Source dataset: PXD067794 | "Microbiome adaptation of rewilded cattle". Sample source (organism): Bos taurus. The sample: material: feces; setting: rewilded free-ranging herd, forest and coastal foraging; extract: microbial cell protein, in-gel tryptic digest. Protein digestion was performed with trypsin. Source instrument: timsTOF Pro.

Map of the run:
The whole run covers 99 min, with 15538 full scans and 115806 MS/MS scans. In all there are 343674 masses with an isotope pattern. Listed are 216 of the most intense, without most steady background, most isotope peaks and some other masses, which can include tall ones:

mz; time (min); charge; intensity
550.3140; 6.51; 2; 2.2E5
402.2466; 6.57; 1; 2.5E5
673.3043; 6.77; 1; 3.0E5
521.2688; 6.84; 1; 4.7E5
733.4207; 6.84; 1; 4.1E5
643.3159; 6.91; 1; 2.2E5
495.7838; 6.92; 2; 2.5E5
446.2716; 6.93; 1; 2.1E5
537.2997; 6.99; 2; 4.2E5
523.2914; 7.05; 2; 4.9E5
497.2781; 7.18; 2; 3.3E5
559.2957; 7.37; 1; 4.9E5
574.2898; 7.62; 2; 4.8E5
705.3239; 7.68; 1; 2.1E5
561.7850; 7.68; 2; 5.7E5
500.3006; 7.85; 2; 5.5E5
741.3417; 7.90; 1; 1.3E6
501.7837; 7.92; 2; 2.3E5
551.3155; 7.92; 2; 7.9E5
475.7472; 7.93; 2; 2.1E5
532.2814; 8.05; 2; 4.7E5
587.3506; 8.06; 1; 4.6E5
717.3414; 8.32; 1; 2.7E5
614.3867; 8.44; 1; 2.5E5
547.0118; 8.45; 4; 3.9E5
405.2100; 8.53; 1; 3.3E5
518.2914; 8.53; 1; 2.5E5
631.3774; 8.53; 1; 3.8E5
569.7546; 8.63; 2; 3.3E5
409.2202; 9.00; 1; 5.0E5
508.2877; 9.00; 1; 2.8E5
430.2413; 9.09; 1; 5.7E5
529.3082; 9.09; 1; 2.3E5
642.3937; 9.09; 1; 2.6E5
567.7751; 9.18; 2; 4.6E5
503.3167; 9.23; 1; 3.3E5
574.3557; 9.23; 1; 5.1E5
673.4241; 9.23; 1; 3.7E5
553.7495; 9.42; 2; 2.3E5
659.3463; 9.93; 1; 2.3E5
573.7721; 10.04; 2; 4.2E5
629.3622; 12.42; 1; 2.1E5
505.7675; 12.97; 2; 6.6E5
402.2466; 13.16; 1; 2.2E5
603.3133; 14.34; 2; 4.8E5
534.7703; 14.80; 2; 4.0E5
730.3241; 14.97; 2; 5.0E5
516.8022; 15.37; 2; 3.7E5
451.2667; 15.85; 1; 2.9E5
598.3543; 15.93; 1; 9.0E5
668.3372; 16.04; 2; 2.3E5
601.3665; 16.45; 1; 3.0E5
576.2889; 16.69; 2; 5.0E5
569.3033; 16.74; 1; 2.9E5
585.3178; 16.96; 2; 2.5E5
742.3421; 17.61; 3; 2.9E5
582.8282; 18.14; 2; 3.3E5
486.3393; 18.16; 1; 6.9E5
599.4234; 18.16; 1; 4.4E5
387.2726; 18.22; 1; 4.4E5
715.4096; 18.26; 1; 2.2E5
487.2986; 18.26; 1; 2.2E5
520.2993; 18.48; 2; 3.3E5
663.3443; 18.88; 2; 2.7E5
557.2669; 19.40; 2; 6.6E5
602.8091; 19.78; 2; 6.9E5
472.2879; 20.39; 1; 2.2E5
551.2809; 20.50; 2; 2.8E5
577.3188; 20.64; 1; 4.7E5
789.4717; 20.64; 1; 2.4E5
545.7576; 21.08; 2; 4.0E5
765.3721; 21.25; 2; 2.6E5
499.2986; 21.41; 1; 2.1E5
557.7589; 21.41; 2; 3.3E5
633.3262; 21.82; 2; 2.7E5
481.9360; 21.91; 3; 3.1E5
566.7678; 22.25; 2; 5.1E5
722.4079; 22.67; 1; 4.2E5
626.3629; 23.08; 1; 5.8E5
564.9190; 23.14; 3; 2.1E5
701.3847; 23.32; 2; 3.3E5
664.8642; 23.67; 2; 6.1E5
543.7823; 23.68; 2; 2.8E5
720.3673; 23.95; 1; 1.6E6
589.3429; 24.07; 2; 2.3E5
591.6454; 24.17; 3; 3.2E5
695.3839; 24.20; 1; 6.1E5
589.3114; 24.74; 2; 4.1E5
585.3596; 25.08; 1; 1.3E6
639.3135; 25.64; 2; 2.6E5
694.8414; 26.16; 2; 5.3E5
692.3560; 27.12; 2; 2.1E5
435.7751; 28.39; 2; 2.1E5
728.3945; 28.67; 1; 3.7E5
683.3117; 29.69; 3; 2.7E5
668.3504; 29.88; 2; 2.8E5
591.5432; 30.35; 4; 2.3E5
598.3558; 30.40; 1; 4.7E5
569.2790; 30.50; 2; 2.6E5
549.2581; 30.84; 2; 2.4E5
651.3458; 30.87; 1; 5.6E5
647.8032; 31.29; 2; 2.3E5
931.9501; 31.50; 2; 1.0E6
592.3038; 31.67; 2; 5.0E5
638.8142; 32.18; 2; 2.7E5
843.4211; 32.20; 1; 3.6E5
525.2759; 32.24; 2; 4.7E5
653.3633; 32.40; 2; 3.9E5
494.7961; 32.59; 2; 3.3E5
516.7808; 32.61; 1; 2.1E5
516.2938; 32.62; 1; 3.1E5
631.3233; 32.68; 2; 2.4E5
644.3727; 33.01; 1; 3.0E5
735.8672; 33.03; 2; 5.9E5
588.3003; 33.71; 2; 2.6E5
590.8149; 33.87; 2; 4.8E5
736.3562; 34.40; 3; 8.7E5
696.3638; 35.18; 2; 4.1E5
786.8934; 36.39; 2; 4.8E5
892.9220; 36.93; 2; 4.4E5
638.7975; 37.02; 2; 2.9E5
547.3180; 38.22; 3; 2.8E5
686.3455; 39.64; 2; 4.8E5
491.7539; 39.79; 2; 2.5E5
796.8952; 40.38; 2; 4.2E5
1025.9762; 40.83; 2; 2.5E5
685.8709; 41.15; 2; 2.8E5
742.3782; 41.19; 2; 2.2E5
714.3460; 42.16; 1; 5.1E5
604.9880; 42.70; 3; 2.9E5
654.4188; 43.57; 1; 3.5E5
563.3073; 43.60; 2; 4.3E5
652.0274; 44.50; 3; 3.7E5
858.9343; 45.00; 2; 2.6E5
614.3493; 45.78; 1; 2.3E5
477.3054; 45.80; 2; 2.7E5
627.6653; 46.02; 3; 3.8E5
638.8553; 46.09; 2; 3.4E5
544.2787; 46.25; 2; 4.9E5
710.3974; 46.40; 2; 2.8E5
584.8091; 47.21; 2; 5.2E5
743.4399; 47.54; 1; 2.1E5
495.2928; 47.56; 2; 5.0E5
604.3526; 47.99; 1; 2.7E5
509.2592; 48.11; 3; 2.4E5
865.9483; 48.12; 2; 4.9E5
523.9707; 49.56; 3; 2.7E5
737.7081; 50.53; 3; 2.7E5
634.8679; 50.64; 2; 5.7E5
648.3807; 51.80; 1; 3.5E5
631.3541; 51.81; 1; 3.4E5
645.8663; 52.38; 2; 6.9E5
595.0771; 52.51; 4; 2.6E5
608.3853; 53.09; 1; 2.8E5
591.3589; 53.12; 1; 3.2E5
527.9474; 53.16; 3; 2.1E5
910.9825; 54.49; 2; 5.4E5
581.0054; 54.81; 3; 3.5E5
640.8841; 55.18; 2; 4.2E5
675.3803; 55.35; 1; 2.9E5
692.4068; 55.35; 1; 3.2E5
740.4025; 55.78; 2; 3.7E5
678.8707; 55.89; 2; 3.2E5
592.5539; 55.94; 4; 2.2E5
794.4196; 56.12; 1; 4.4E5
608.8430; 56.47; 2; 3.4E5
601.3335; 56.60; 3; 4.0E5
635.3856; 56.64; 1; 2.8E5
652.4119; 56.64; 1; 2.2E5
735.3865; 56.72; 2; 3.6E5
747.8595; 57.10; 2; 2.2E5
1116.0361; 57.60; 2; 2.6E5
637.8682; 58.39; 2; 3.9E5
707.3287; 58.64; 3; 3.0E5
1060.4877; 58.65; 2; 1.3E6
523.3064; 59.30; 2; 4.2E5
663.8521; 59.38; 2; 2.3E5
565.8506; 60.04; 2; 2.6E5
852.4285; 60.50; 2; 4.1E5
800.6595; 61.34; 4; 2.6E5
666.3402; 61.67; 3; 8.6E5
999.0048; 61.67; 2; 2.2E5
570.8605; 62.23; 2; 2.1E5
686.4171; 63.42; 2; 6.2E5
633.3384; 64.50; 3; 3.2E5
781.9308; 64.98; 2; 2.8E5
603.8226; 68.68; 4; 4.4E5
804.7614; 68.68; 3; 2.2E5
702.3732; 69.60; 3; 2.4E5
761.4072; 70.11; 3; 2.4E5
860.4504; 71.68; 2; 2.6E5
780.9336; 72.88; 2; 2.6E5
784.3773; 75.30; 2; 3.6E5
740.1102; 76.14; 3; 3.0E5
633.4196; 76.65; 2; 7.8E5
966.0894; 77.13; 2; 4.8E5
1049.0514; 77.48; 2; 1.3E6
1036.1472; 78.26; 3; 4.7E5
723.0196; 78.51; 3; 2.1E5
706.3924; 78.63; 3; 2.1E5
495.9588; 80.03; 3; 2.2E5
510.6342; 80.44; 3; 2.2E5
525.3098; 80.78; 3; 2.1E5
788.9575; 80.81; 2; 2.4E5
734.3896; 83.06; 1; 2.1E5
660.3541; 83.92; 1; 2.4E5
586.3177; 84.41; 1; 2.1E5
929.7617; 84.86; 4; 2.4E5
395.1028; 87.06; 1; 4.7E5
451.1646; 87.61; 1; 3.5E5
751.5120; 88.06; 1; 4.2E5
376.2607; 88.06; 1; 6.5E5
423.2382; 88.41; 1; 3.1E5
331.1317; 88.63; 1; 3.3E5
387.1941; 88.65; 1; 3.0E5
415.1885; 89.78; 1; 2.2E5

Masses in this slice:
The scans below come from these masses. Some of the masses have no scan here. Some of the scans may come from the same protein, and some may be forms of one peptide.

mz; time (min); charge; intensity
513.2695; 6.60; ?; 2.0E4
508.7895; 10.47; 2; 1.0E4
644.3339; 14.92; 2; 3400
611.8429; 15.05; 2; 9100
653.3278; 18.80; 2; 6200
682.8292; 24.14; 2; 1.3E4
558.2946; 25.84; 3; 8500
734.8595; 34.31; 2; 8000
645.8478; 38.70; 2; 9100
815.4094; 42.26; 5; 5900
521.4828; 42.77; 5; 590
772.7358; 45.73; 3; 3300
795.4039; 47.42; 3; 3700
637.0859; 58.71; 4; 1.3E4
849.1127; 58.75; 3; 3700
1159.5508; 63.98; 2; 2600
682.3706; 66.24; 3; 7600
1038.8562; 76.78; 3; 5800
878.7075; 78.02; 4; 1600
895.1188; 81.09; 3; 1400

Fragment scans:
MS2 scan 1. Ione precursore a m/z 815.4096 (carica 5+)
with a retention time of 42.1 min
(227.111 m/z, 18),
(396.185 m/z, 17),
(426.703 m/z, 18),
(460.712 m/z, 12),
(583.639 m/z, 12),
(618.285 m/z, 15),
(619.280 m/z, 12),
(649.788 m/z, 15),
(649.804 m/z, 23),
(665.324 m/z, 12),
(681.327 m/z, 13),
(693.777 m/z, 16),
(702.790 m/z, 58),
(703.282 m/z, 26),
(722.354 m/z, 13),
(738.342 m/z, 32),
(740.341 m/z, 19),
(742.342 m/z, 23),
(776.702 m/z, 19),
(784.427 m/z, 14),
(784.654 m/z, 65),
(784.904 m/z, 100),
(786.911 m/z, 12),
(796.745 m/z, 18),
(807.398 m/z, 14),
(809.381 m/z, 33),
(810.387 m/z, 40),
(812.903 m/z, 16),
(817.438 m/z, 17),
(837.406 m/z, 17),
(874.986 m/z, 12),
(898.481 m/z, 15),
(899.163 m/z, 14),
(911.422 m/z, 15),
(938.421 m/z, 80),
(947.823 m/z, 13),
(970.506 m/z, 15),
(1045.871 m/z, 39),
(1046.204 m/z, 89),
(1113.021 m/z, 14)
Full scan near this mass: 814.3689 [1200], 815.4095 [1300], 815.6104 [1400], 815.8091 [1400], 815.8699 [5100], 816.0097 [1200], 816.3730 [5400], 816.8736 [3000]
Top hit: VHVSEEGAEPEAM[Oxidation]LEVLGPKPALPAGTEDTAKEDAANRK
P(correct): 60%
Could also be: other, 40%
From: Gelsolin (GSN, Q3SX14), if the peptide is right
Peak identities:
- 1046.204: y30^3 isotope
- 938.421: b9
- 1045.871: y30^3
- 809.381: b8
- 738.342: b7
- 837.406: y16^2
- 396.185: b8-H2O^2
- 618.285: b12^2
- 970.506: y28^3
- 681.327: b6
- 460.712: b9-H2O^2
- 665.324: y12-H2O^2

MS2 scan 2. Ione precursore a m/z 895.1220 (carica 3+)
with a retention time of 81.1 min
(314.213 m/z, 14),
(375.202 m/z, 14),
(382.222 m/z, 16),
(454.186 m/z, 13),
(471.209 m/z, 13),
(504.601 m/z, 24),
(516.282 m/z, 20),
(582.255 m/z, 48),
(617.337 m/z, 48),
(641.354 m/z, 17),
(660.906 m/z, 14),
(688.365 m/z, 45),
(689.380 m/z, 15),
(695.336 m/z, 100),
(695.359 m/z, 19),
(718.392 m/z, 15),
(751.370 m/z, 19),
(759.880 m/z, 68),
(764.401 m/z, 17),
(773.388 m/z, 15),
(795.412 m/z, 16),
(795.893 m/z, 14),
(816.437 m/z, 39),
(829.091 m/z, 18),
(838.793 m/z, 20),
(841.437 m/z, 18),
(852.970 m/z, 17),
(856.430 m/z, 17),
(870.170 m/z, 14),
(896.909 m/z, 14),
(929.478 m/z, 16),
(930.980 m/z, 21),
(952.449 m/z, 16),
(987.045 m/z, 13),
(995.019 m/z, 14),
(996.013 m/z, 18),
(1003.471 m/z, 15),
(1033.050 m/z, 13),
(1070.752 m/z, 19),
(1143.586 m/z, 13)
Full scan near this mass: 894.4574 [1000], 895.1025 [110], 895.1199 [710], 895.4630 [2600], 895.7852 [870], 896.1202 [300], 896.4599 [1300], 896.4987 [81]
Top hit: [Gln->pyro-Glu]-QNLDQLQASLAPYAEELQATVNQR
P(correct): 90%
From: Apolipoprotein A-IV (APOA4, Q32PJ2)
Peak identities:
- 695.336: b6
- 759.880: y13^2
- 617.337: y5
- 582.255: b5
- 688.365: y6
- 816.437: y7
- 930.980: y17^2
- 516.282: y4
- 751.370: y13-NH3^2
- 795.412: y14^2
- 995.019: y18^2
- 454.186: b4

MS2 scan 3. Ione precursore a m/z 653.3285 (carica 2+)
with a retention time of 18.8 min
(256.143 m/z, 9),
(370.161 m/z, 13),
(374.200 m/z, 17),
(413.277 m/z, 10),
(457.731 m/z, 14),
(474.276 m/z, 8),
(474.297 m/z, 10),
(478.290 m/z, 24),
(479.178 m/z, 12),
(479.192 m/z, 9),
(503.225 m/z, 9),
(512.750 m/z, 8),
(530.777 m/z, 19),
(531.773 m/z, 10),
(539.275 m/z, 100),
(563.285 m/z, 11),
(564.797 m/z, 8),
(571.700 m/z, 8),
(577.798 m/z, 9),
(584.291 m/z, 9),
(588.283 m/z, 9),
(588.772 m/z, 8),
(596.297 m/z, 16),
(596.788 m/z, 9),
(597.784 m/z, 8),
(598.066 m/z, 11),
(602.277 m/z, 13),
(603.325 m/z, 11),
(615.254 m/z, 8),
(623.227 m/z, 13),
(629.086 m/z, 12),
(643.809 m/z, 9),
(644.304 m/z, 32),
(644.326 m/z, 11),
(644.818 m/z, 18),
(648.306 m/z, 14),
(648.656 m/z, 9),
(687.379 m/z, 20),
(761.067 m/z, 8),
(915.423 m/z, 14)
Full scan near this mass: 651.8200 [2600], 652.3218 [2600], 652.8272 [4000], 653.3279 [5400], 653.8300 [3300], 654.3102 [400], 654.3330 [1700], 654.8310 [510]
Top hit: LDQQVEDFRR
P(correct): 45%
Could also be: other, 55%
From: Apolipoprotein A-IV (APOA4, Q32PJ2), if the peptide is right
Peak identities:
- 539.275: y8^2
- 478.290: y3
- 644.818: precursor-NH3^2
- 644.326: precursor-H2O^2
- 596.788: y9^2
- 588.283: y9-NH3^2

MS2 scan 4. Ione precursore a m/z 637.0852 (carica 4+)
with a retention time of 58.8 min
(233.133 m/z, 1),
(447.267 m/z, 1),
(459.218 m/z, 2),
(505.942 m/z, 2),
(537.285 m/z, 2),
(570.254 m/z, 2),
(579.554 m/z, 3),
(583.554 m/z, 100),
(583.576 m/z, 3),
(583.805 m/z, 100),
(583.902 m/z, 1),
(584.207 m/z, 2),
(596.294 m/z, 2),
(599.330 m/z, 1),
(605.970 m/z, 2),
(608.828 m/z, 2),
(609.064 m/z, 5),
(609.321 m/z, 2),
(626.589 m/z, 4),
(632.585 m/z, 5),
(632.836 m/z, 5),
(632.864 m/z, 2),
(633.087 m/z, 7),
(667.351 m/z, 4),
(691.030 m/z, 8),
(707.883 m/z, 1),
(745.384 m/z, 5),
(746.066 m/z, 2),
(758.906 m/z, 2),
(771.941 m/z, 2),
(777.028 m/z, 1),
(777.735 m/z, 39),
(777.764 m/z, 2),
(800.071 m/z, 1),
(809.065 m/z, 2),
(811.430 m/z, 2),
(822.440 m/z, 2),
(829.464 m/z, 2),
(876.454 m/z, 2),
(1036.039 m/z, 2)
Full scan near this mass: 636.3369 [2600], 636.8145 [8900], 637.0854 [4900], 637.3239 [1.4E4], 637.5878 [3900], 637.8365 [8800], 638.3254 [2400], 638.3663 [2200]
Top hit: LTPYADQLQTKIEENVEELRR
P(correct): 90%
From: Apolipoprotein A-IV (APOA4, Q32PJ2)
Peak identities:
- 583.805: y19^4 isotope
- 583.554: y19^4
- 777.735: y19^3
- 691.030: y17^3
- 633.087: precursor-NH3^4 isotope
- 632.836: precursor-NH3^4
- 632.585: precursor-H2O^4
- 745.384: y18^3
- 667.351: y16^3
- 505.942: y12^3
- 1036.039: y17^2
- 822.440: y13^2
- 707.883: y11^2

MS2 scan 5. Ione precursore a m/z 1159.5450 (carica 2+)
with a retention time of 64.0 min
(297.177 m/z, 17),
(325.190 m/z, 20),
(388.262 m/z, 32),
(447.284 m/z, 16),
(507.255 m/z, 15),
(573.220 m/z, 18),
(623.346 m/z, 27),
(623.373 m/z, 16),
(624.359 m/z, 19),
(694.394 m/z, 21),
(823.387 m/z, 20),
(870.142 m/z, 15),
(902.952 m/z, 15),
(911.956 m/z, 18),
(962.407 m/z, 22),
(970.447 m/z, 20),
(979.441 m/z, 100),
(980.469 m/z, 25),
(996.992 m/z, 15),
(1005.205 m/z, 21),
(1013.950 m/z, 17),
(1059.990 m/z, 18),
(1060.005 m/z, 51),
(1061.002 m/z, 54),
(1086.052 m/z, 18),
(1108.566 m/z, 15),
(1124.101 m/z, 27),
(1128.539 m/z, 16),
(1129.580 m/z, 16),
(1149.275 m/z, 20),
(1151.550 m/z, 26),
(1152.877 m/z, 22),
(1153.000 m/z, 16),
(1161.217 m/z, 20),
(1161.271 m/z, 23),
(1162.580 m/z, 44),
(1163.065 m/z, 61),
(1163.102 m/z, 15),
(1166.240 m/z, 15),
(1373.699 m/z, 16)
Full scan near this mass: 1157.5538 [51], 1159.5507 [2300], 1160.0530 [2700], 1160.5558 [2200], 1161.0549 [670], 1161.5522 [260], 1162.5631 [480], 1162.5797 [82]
Top hit: unassigned

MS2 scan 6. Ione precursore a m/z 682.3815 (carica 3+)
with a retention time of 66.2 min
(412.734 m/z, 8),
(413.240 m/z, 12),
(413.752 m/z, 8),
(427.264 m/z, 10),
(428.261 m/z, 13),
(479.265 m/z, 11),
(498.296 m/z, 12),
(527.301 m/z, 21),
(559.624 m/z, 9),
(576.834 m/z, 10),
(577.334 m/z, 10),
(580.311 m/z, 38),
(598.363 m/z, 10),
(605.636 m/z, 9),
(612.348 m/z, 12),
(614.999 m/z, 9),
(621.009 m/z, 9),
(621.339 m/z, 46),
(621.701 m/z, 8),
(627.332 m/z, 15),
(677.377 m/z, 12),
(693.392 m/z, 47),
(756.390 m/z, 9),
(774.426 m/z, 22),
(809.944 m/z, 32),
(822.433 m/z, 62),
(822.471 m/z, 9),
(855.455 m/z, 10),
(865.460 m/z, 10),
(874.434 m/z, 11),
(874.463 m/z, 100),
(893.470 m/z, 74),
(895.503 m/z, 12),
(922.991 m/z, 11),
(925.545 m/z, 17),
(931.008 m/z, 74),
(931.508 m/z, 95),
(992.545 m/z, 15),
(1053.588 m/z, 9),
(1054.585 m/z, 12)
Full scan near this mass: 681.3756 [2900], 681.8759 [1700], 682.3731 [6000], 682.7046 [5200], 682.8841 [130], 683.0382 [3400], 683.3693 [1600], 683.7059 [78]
Top hit: ALIEAEKVAQVAEITFGQK
P(correct): 99%
From: Erlin-2 (ERLIN2, Q1RMU4)
Peak identities:
- 874.463: y16^2
- 931.508: y17^2 isotope
- 893.470: y8
- 931.008: y17^2
- 822.433: y7
- 693.392: y6
- 580.311: y5
- 809.944: y15^2
- 774.426: y14^2
- 527.301: b10^2
- 925.545: b9
- 627.332: b6
- 992.545: y9
- 612.348: b12^2
- 498.296: b5
- 413.240: internal VAEI
- 479.265: y4
- 577.334: b11^2 isotope
- 427.264: internal KVAQ
- 576.834: b11^2
- 865.460: y16-H2O^2
- 621.009: y17^3
- 1053.588: b10

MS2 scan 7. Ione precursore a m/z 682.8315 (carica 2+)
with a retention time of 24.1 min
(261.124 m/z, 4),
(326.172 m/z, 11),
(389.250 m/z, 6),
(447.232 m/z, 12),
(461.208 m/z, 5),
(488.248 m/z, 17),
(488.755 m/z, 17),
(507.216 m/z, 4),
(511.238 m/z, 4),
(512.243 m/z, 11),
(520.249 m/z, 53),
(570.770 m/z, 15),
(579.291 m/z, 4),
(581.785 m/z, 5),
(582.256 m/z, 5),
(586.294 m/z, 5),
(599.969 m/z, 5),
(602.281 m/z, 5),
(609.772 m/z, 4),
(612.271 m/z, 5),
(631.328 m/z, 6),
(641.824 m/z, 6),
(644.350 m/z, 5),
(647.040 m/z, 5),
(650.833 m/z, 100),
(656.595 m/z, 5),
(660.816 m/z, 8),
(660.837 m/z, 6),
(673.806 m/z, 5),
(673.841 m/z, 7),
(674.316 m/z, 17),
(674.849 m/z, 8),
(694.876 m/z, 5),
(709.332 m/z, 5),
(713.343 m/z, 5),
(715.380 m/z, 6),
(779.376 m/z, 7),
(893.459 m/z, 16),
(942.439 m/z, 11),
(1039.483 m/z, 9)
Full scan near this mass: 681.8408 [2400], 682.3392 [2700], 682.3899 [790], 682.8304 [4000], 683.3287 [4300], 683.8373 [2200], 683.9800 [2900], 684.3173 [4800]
Top hit: [Gln->pyro-Glu]-QLTPYAERM[Oxidation]EK
P(correct): 99%
From: a variant or close relative of Apolipoprotein A-IV (APOA4, Q32PJ2)
Peak identities:
- 650.833: precursor-CH4SO^2
- 520.249: y8^2
- 674.316: precursor-NH3^2
- 488.248: y8-CH4SO^2
- 570.770: y9^2
- 942.439: y7
- 326.172: b3
- 1039.483: y8
- 779.376: y6
- 586.294: b5
- 579.291: y4
- 511.238: y8-H2O^2
- 609.772: b10^2

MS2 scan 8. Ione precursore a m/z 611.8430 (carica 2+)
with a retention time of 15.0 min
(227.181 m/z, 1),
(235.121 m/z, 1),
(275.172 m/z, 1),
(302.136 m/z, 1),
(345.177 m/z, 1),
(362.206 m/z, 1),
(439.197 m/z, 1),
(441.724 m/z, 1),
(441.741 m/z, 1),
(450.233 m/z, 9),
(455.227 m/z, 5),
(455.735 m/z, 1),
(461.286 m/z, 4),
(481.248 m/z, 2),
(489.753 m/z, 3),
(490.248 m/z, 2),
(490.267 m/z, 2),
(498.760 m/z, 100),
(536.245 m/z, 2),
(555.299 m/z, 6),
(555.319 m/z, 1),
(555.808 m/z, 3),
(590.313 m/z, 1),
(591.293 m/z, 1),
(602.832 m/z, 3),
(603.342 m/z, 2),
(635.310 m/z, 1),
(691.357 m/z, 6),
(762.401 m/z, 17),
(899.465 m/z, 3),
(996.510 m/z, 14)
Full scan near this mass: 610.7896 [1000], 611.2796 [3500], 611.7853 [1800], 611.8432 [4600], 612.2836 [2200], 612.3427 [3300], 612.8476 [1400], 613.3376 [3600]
Top hit: LLPHATEVSQK
P(correct): 99%
From: Apolipoprotein A-IV (APOA4, Q32PJ2)
Peak identities:
- 498.760: y9^2
- 996.510: y9
- 450.233: y8^2
- 691.357: y6
- 555.299: y10^2
- 461.286: b4
- 489.753: y9-H2O^2
- 899.465: y8
- 602.832: precursor-H2O^2
- 490.248: y9-NH3^2
- 536.245: internal PHATE
- 235.121: internal PH
- 362.206: y3
- 302.136: internal ATE
- 441.724: y8-NH3^2
- 635.310: internal PHATEV
- 275.172: y2
- 590.313: y5
- 345.177: y3-NH3

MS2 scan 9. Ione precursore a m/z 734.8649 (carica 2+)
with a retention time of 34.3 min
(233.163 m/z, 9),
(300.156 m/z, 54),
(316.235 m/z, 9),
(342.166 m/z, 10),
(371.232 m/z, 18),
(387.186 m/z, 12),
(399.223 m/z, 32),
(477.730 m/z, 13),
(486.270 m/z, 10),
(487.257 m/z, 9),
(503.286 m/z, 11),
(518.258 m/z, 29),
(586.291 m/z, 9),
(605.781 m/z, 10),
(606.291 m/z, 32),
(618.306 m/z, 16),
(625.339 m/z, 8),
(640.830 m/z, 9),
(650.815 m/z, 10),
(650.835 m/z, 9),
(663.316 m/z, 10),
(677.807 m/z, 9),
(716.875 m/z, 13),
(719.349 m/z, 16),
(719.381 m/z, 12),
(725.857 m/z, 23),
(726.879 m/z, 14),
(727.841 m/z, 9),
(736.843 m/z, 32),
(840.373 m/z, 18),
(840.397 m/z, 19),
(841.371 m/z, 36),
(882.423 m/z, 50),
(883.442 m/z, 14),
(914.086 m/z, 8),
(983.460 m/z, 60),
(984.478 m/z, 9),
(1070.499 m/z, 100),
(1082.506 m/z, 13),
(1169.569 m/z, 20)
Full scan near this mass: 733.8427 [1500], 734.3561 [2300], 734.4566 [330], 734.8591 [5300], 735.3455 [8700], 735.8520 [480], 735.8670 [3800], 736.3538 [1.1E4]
Top hit: LGEVSTYTDDLQK
P(correct): 99%
From: Apolipoprotein A-IV (APOA4, Q32PJ2)
Peak identities:
- 1070.499: y9
- 983.460: y8
- 300.156: b3
- 882.423: y7
- 399.223: b4
- 725.857: precursor-H2O^2
- 1169.569: y10
- 371.232: y3-NH3
- 618.306: y5
- 719.349: y6
- 503.286: y4

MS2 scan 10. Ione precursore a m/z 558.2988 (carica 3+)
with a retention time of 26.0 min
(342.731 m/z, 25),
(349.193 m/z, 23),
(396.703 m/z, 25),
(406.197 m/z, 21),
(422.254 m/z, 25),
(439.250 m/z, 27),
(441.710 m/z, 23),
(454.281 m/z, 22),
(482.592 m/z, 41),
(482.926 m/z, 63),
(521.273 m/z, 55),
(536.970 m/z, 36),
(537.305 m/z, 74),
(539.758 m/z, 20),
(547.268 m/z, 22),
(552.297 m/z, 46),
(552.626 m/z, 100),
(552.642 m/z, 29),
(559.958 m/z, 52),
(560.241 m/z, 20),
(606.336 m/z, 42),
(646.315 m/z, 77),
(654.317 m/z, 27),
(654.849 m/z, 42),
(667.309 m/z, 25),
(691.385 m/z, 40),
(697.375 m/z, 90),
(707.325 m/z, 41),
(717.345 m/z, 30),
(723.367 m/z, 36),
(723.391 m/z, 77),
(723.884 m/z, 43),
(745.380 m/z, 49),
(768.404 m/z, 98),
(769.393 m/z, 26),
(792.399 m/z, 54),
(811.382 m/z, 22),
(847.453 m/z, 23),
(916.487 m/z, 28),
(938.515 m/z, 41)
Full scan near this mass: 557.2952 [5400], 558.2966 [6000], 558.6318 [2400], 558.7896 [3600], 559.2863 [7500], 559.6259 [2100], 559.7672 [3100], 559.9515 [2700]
Top hit: LNHQLEGLAFQM[Oxidation]KK
P(correct): 99%
From: Apolipoprotein A-IV (APOA4, Q32PJ2)
Peak identities:
- 552.626: precursor-NH3^3
- 768.404: y6
- 697.375: y5
- 723.391: y12^2
- 482.926: y12^3 isotope
- 792.399: b7
- 552.297: precursor-H2O^3
- 606.336: b5
- 654.849: y11^2
- 482.592: y12^3
- 938.515: y8
- 691.385: y12-CH4SO^2
- 536.970: precursor-CH4SO^3
- 396.703: b7^2
- 349.193: y5^2

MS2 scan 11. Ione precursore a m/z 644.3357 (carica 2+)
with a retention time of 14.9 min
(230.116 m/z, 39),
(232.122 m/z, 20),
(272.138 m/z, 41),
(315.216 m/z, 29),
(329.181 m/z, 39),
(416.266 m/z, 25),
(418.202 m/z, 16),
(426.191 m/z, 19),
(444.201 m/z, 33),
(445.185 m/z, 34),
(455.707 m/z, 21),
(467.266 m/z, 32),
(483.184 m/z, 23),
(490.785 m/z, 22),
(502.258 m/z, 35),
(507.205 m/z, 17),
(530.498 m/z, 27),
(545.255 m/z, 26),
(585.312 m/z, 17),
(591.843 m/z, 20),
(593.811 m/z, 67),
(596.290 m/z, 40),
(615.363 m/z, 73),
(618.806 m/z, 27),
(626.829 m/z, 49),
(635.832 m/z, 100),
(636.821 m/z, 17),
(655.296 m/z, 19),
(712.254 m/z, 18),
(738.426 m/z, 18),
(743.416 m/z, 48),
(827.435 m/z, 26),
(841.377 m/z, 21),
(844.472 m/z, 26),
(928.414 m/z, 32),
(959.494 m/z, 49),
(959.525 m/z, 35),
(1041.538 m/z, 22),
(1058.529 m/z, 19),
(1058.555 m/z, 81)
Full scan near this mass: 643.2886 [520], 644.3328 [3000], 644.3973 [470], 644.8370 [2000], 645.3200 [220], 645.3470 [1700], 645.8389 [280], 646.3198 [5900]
Top hit: TQVDTQAQQLR
P(correct): 99%
From: Apolipoprotein A-IV (APOA4, Q32PJ2)
Peak identities:
- 635.832: precursor-NH3^2
- 1058.555: y9
- 615.363: y5
- 593.811: y10^2
- 959.494: y8
- 743.416: y6
- 230.116: b2
- 329.181: b3
- 444.201: b4
- 545.255: b5
- 827.435: y7-NH3
- 844.472: y7
- 416.266: y3
- 1041.538: y9-NH3
- 426.191: b4-H2O
- 655.296: b6-H2O

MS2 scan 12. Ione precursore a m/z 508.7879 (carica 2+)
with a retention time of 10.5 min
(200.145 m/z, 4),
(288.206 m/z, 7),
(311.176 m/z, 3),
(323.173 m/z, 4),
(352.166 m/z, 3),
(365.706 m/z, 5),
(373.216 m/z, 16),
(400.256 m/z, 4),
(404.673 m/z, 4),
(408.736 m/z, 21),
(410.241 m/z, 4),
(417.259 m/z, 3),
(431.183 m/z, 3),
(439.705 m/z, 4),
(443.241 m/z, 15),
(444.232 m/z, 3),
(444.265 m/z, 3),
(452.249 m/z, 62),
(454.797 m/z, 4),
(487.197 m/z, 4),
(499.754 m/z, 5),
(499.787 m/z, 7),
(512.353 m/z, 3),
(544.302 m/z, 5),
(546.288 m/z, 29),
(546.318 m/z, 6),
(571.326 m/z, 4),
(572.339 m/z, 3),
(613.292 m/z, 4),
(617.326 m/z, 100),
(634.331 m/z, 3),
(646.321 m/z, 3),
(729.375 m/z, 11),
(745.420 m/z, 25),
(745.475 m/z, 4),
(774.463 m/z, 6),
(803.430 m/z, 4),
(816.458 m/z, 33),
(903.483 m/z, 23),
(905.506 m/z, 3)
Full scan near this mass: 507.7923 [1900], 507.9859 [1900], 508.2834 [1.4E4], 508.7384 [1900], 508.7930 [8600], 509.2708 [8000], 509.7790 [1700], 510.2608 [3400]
Top hit: ISAKAEELR
P(correct): 99%
From: Apolipoprotein A-IV (APOA4, Q32PJ2)
Peak identities:
- 617.326: y5
- 452.249: y8^2
- 816.458: y7
- 546.288: y4
- 745.420: y6
- 903.483: y8
- 408.736: y7^2
- 373.216: y6^2
- 443.241: y8-H2O^2
- 729.375: b7
- 288.206: y2
- 499.787: precursor-H2O^2
- 400.256: b4

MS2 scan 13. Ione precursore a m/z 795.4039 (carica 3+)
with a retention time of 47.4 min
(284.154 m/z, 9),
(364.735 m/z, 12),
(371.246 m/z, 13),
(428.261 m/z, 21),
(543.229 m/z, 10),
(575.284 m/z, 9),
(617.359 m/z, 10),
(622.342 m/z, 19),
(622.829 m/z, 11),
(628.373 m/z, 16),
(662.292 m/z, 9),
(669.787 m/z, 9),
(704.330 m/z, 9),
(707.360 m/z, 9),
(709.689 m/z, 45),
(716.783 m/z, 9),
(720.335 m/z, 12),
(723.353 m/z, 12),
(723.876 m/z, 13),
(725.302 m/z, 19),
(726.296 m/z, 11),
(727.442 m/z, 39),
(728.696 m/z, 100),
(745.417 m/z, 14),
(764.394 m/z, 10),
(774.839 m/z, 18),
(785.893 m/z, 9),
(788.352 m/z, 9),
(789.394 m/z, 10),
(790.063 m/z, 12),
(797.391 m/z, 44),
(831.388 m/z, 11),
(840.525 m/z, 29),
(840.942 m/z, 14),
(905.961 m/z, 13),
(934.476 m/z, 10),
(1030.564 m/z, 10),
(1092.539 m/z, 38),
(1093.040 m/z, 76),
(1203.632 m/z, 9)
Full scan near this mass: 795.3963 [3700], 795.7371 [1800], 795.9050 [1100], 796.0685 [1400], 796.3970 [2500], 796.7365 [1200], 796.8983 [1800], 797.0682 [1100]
Top hit: TVGPYGETFNKAM[Oxidation]VQQLDTLR
P(correct): 90%
From: Apolipoprotein A-IV (APOA4, Q32PJ2)
Peak identities:
- 728.696: y19^3
- 1093.040: y19^2 isotope
- 709.689: y18^3
- 1092.539: y19^2
- 840.942: y14^2
- 745.417: y6
- 371.246: y3-H2O
- 617.359: y5
- 789.394: precursor-H2O^3
- 575.284: b6
- 704.330: b7

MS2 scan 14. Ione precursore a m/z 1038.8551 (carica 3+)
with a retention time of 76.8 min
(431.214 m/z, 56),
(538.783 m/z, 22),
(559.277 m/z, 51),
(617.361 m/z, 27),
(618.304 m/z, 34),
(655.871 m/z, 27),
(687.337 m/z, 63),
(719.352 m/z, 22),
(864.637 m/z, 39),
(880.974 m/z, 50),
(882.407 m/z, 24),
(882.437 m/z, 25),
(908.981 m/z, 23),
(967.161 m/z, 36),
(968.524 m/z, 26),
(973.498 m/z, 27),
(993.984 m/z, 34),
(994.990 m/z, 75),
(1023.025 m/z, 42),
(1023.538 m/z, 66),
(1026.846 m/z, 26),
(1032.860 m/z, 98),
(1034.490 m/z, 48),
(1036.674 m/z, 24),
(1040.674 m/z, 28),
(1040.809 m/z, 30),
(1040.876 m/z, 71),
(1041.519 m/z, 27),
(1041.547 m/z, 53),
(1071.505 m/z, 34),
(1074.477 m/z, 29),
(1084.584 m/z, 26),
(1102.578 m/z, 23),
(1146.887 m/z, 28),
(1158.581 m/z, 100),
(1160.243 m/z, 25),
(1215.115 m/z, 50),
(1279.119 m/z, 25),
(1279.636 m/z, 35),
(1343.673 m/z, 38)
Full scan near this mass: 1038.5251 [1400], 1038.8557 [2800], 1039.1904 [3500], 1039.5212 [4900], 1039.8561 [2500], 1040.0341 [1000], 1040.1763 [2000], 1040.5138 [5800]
Relative to scan 9, the neutral mass is about 1645.83 Da heavier. The peaks in common include that scan's y5, y6 and y7.
Top hit: SELTQQLNTLFQDKLGEVSTYTDDLQK
P(correct): 90%
From: Apolipoprotein A-IV (APOA4, Q32PJ2)
Peak identities:
- 1032.860: precursor-H2O^3
- 687.337: b6
- 431.214: b4
- 559.277: b5
- 1023.025: b18^2
- 618.304: y5
- 993.984: y17^2
- 973.498: b17^2
- 1041.519: y18-H2O^2
- 882.407: y7
- 908.981: b16^2
- 719.352: y6

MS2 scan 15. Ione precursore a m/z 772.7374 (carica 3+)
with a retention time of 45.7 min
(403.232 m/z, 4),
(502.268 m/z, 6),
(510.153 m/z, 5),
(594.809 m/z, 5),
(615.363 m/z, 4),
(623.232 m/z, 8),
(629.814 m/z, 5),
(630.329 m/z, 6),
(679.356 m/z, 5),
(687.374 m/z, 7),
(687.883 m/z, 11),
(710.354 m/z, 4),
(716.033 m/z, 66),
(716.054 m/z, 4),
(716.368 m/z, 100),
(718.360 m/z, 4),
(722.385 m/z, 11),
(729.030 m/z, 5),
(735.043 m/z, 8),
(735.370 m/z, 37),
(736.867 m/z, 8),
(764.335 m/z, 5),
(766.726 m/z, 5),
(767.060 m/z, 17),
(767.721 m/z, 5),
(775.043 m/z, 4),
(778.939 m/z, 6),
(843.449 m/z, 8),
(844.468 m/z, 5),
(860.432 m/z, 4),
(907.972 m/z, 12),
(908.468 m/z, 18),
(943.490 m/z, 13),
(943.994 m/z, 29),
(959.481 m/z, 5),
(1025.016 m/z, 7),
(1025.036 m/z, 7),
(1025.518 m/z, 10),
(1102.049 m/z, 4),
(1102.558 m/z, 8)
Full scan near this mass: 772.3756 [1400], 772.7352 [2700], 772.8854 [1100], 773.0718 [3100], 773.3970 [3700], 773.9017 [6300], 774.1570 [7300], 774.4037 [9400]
Relative to scan 11, this peptide measures about 1028.53 Da heavier. The peaks in common include that scan's y5, y7 and y8.
Top hit: LGPYAEELRTQVDTQAQQLR
P(correct): 99%
From: Apolipoprotein A-IV (APOA4, Q32PJ2)
Peak identities:
- 716.368: y18^3 isotope
- 716.033: y18^3
- 943.994: y16^2 isotope
- 908.468: y15^2 isotope
- 767.060: precursor-NH3^3
- 943.490: y16^2
- 907.972: y15^2
- 722.385: y12^2
- 1025.518: y17^2 isotope
- 843.449: y14^2
- 736.867: b13^2
- 735.043: y19^3
- 1102.558: y19^2 isotope
- 1025.016: y17^2
- 778.939: y13^2
- 502.268: b5
- 629.814: b11^2
- 679.356: b12^2
- 844.468: y7
- 766.726: precursor-H2O^3
- 959.481: y8
- 615.363: y5
- 1102.049: y19^2

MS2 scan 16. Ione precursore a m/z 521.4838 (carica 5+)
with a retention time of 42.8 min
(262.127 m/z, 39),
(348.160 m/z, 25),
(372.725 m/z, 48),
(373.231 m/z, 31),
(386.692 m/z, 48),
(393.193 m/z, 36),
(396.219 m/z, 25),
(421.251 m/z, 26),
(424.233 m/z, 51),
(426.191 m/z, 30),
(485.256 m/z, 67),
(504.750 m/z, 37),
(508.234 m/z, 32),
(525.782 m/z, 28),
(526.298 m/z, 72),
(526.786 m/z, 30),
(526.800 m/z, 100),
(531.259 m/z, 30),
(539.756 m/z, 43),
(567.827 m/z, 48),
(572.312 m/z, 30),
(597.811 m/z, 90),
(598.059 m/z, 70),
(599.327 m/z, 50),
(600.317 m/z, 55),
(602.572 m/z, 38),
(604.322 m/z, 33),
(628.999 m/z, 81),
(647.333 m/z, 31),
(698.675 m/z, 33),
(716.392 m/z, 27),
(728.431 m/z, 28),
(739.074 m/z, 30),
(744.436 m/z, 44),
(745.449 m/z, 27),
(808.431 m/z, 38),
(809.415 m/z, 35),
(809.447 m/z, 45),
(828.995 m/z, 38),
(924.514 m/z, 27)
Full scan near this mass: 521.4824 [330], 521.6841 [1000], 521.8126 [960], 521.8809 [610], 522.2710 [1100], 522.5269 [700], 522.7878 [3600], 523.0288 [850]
Top hit: VVQGKEPAHLM[Oxidation]SLFGGKPM[Oxidation]IIYR
P(correct): 60%
Could also be: other, 40%
From: Gelsolin (GSN, Q3SX14), if the peptide is right
Peak identities:
- 599.327: y10^2
- 809.447: b8
- 744.436: y6-CH4SO
- 808.431: y6
- 647.333: b12^2
- 525.782: y9^2
- 396.219: b8-H2O^2

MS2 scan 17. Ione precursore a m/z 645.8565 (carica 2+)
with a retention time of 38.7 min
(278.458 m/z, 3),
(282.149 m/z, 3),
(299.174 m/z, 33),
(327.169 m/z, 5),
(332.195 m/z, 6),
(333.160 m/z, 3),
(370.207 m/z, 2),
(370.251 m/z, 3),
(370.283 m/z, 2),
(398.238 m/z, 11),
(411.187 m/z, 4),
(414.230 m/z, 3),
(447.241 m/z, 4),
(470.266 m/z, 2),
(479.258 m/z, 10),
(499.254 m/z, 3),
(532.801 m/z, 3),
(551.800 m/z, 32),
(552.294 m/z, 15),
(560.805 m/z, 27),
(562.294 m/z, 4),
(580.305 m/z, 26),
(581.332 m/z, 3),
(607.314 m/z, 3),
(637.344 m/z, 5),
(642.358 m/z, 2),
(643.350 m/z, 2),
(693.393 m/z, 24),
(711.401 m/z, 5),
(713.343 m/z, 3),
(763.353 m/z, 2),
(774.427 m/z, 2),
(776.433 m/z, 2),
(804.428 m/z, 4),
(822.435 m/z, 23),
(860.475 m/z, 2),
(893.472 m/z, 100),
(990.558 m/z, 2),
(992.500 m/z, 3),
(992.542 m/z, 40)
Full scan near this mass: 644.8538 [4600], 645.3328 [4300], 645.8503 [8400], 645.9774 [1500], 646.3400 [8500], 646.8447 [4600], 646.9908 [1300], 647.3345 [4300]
Relative to scan 6, this peptide measures about 754.42 Da lighter. The peaks in common include that scan's y4, y5, y6, y7, y8 and y9.
Top hit: VAQVAEITFGQK
P(correct): 99%
From: Erlin-2 (ERLIN2, Q1RMU4)
Peak identities:
- 893.472: y8
- 992.542: y9
- 299.174: b3
- 551.800: y10-H2O^2
- 560.805: y10^2
- 580.305: y5
- 693.393: y6
- 822.435: y7
- 552.294: y10-NH3^2
- 398.238: b4
- 479.258: y4
- 332.195: y3
- 637.344: precursor-NH3^2
- 711.401: b7
- 562.294: y5-H2O
- 447.241: y8^2
- 804.428: y7-H2O
- 282.149: b3-NH3
- 370.207: internal AQVA

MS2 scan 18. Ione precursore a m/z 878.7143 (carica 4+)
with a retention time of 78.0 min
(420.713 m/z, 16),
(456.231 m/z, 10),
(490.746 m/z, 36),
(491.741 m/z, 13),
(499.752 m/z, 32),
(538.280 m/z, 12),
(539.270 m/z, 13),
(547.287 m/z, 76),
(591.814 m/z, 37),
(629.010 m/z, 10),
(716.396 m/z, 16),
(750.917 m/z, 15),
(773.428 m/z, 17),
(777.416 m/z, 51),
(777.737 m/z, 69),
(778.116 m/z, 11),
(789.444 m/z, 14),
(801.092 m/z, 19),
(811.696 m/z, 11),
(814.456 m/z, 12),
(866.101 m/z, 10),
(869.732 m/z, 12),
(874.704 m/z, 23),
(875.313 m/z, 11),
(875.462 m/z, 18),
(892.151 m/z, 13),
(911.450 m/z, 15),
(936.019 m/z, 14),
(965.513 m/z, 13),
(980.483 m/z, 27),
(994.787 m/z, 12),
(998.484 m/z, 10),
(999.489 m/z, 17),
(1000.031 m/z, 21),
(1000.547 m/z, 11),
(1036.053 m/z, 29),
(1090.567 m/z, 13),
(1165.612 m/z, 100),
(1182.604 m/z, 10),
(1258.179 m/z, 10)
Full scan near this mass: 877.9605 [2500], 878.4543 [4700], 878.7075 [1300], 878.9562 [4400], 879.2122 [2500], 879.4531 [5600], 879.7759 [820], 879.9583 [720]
Top hit: QNLDQLQASLAPYAEELQATVNQRVEELKGR
P(correct): 60%
Could also be: other, 40%
From: Apolipoprotein A-IV (APOA4, Q32PJ2), if the peptide is right
Peak identities:
- 1165.612: y20^2
- 777.416: y20^3
- 980.483: b9-H2O
- 1000.031: y17^2
- 801.092: y21^3
- 911.450: b8
- 1090.567: y29^3
- 814.456: y14^2
- 998.484: b9
- 1182.604: b11

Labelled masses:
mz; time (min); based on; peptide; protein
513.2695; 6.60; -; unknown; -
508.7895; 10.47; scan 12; ISAKAEELR; APOA4
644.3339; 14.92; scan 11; TQVDTQAQQLR; APOA4
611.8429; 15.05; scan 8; LLPHATEVSQK; APOA4
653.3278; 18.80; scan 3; LDQQVEDFRR (only a guess); APOA4, if the peptide is right
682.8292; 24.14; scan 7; [Gln->pyro-Glu]-QLTPYAERM[Oxidation]EK; a variant or close relative of APOA4
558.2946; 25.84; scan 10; LNHQLEGLAFQM[Oxidation]KK; APOA4
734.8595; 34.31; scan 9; LGEVSTYTDDLQK; APOA4
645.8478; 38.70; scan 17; VAQVAEITFGQK; ERLIN2
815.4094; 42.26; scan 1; VHVSEEGAEPEAM[Oxidation]LEVLGPKPALPAGTEDTAKEDAANRK (uncertain); GSN, if the peptide is right
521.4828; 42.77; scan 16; VVQGKEPAHLM[Oxidation]SLFGGKPM[Oxidation]IIYR (uncertain); GSN, if the peptide is right
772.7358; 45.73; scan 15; LGPYAEELRTQVDTQAQQLR; APOA4
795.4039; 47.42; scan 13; TVGPYGETFNKAM[Oxidation]VQQLDTLR; APOA4
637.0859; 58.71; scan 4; LTPYADQLQTKIEENVEELRR; APOA4
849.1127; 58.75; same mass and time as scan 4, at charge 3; LTPYADQLQTKIEENVEELRR; APOA4
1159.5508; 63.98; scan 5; unknown; -
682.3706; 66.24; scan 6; ALIEAEKVAQVAEITFGQK; ERLIN2
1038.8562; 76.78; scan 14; SELTQQLNTLFQDKLGEVSTYTDDLQK; APOA4
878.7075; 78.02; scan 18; QNLDQLQASLAPYAEELQATVNQRVEELKGR (uncertain); APOA4, if the peptide is right
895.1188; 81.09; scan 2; [Gln->pyro-Glu]-QNLDQLQASLAPYAEELQATVNQR; APOA4

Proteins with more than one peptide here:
- Scans 2, 4, 7, 8, 9, 10, 11, 12, 13, 14 and 15: 11 peptides of Apolipoprotein A-IV (APOA4, Q32PJ2) or of its close relatives. Scans 3 and 18 may belong here too.
- Scans 6 and 17: 2 peptides of Erlin-2 (ERLIN2, Q1RMU4). These scans cover residues 214-232 of its 338 residues.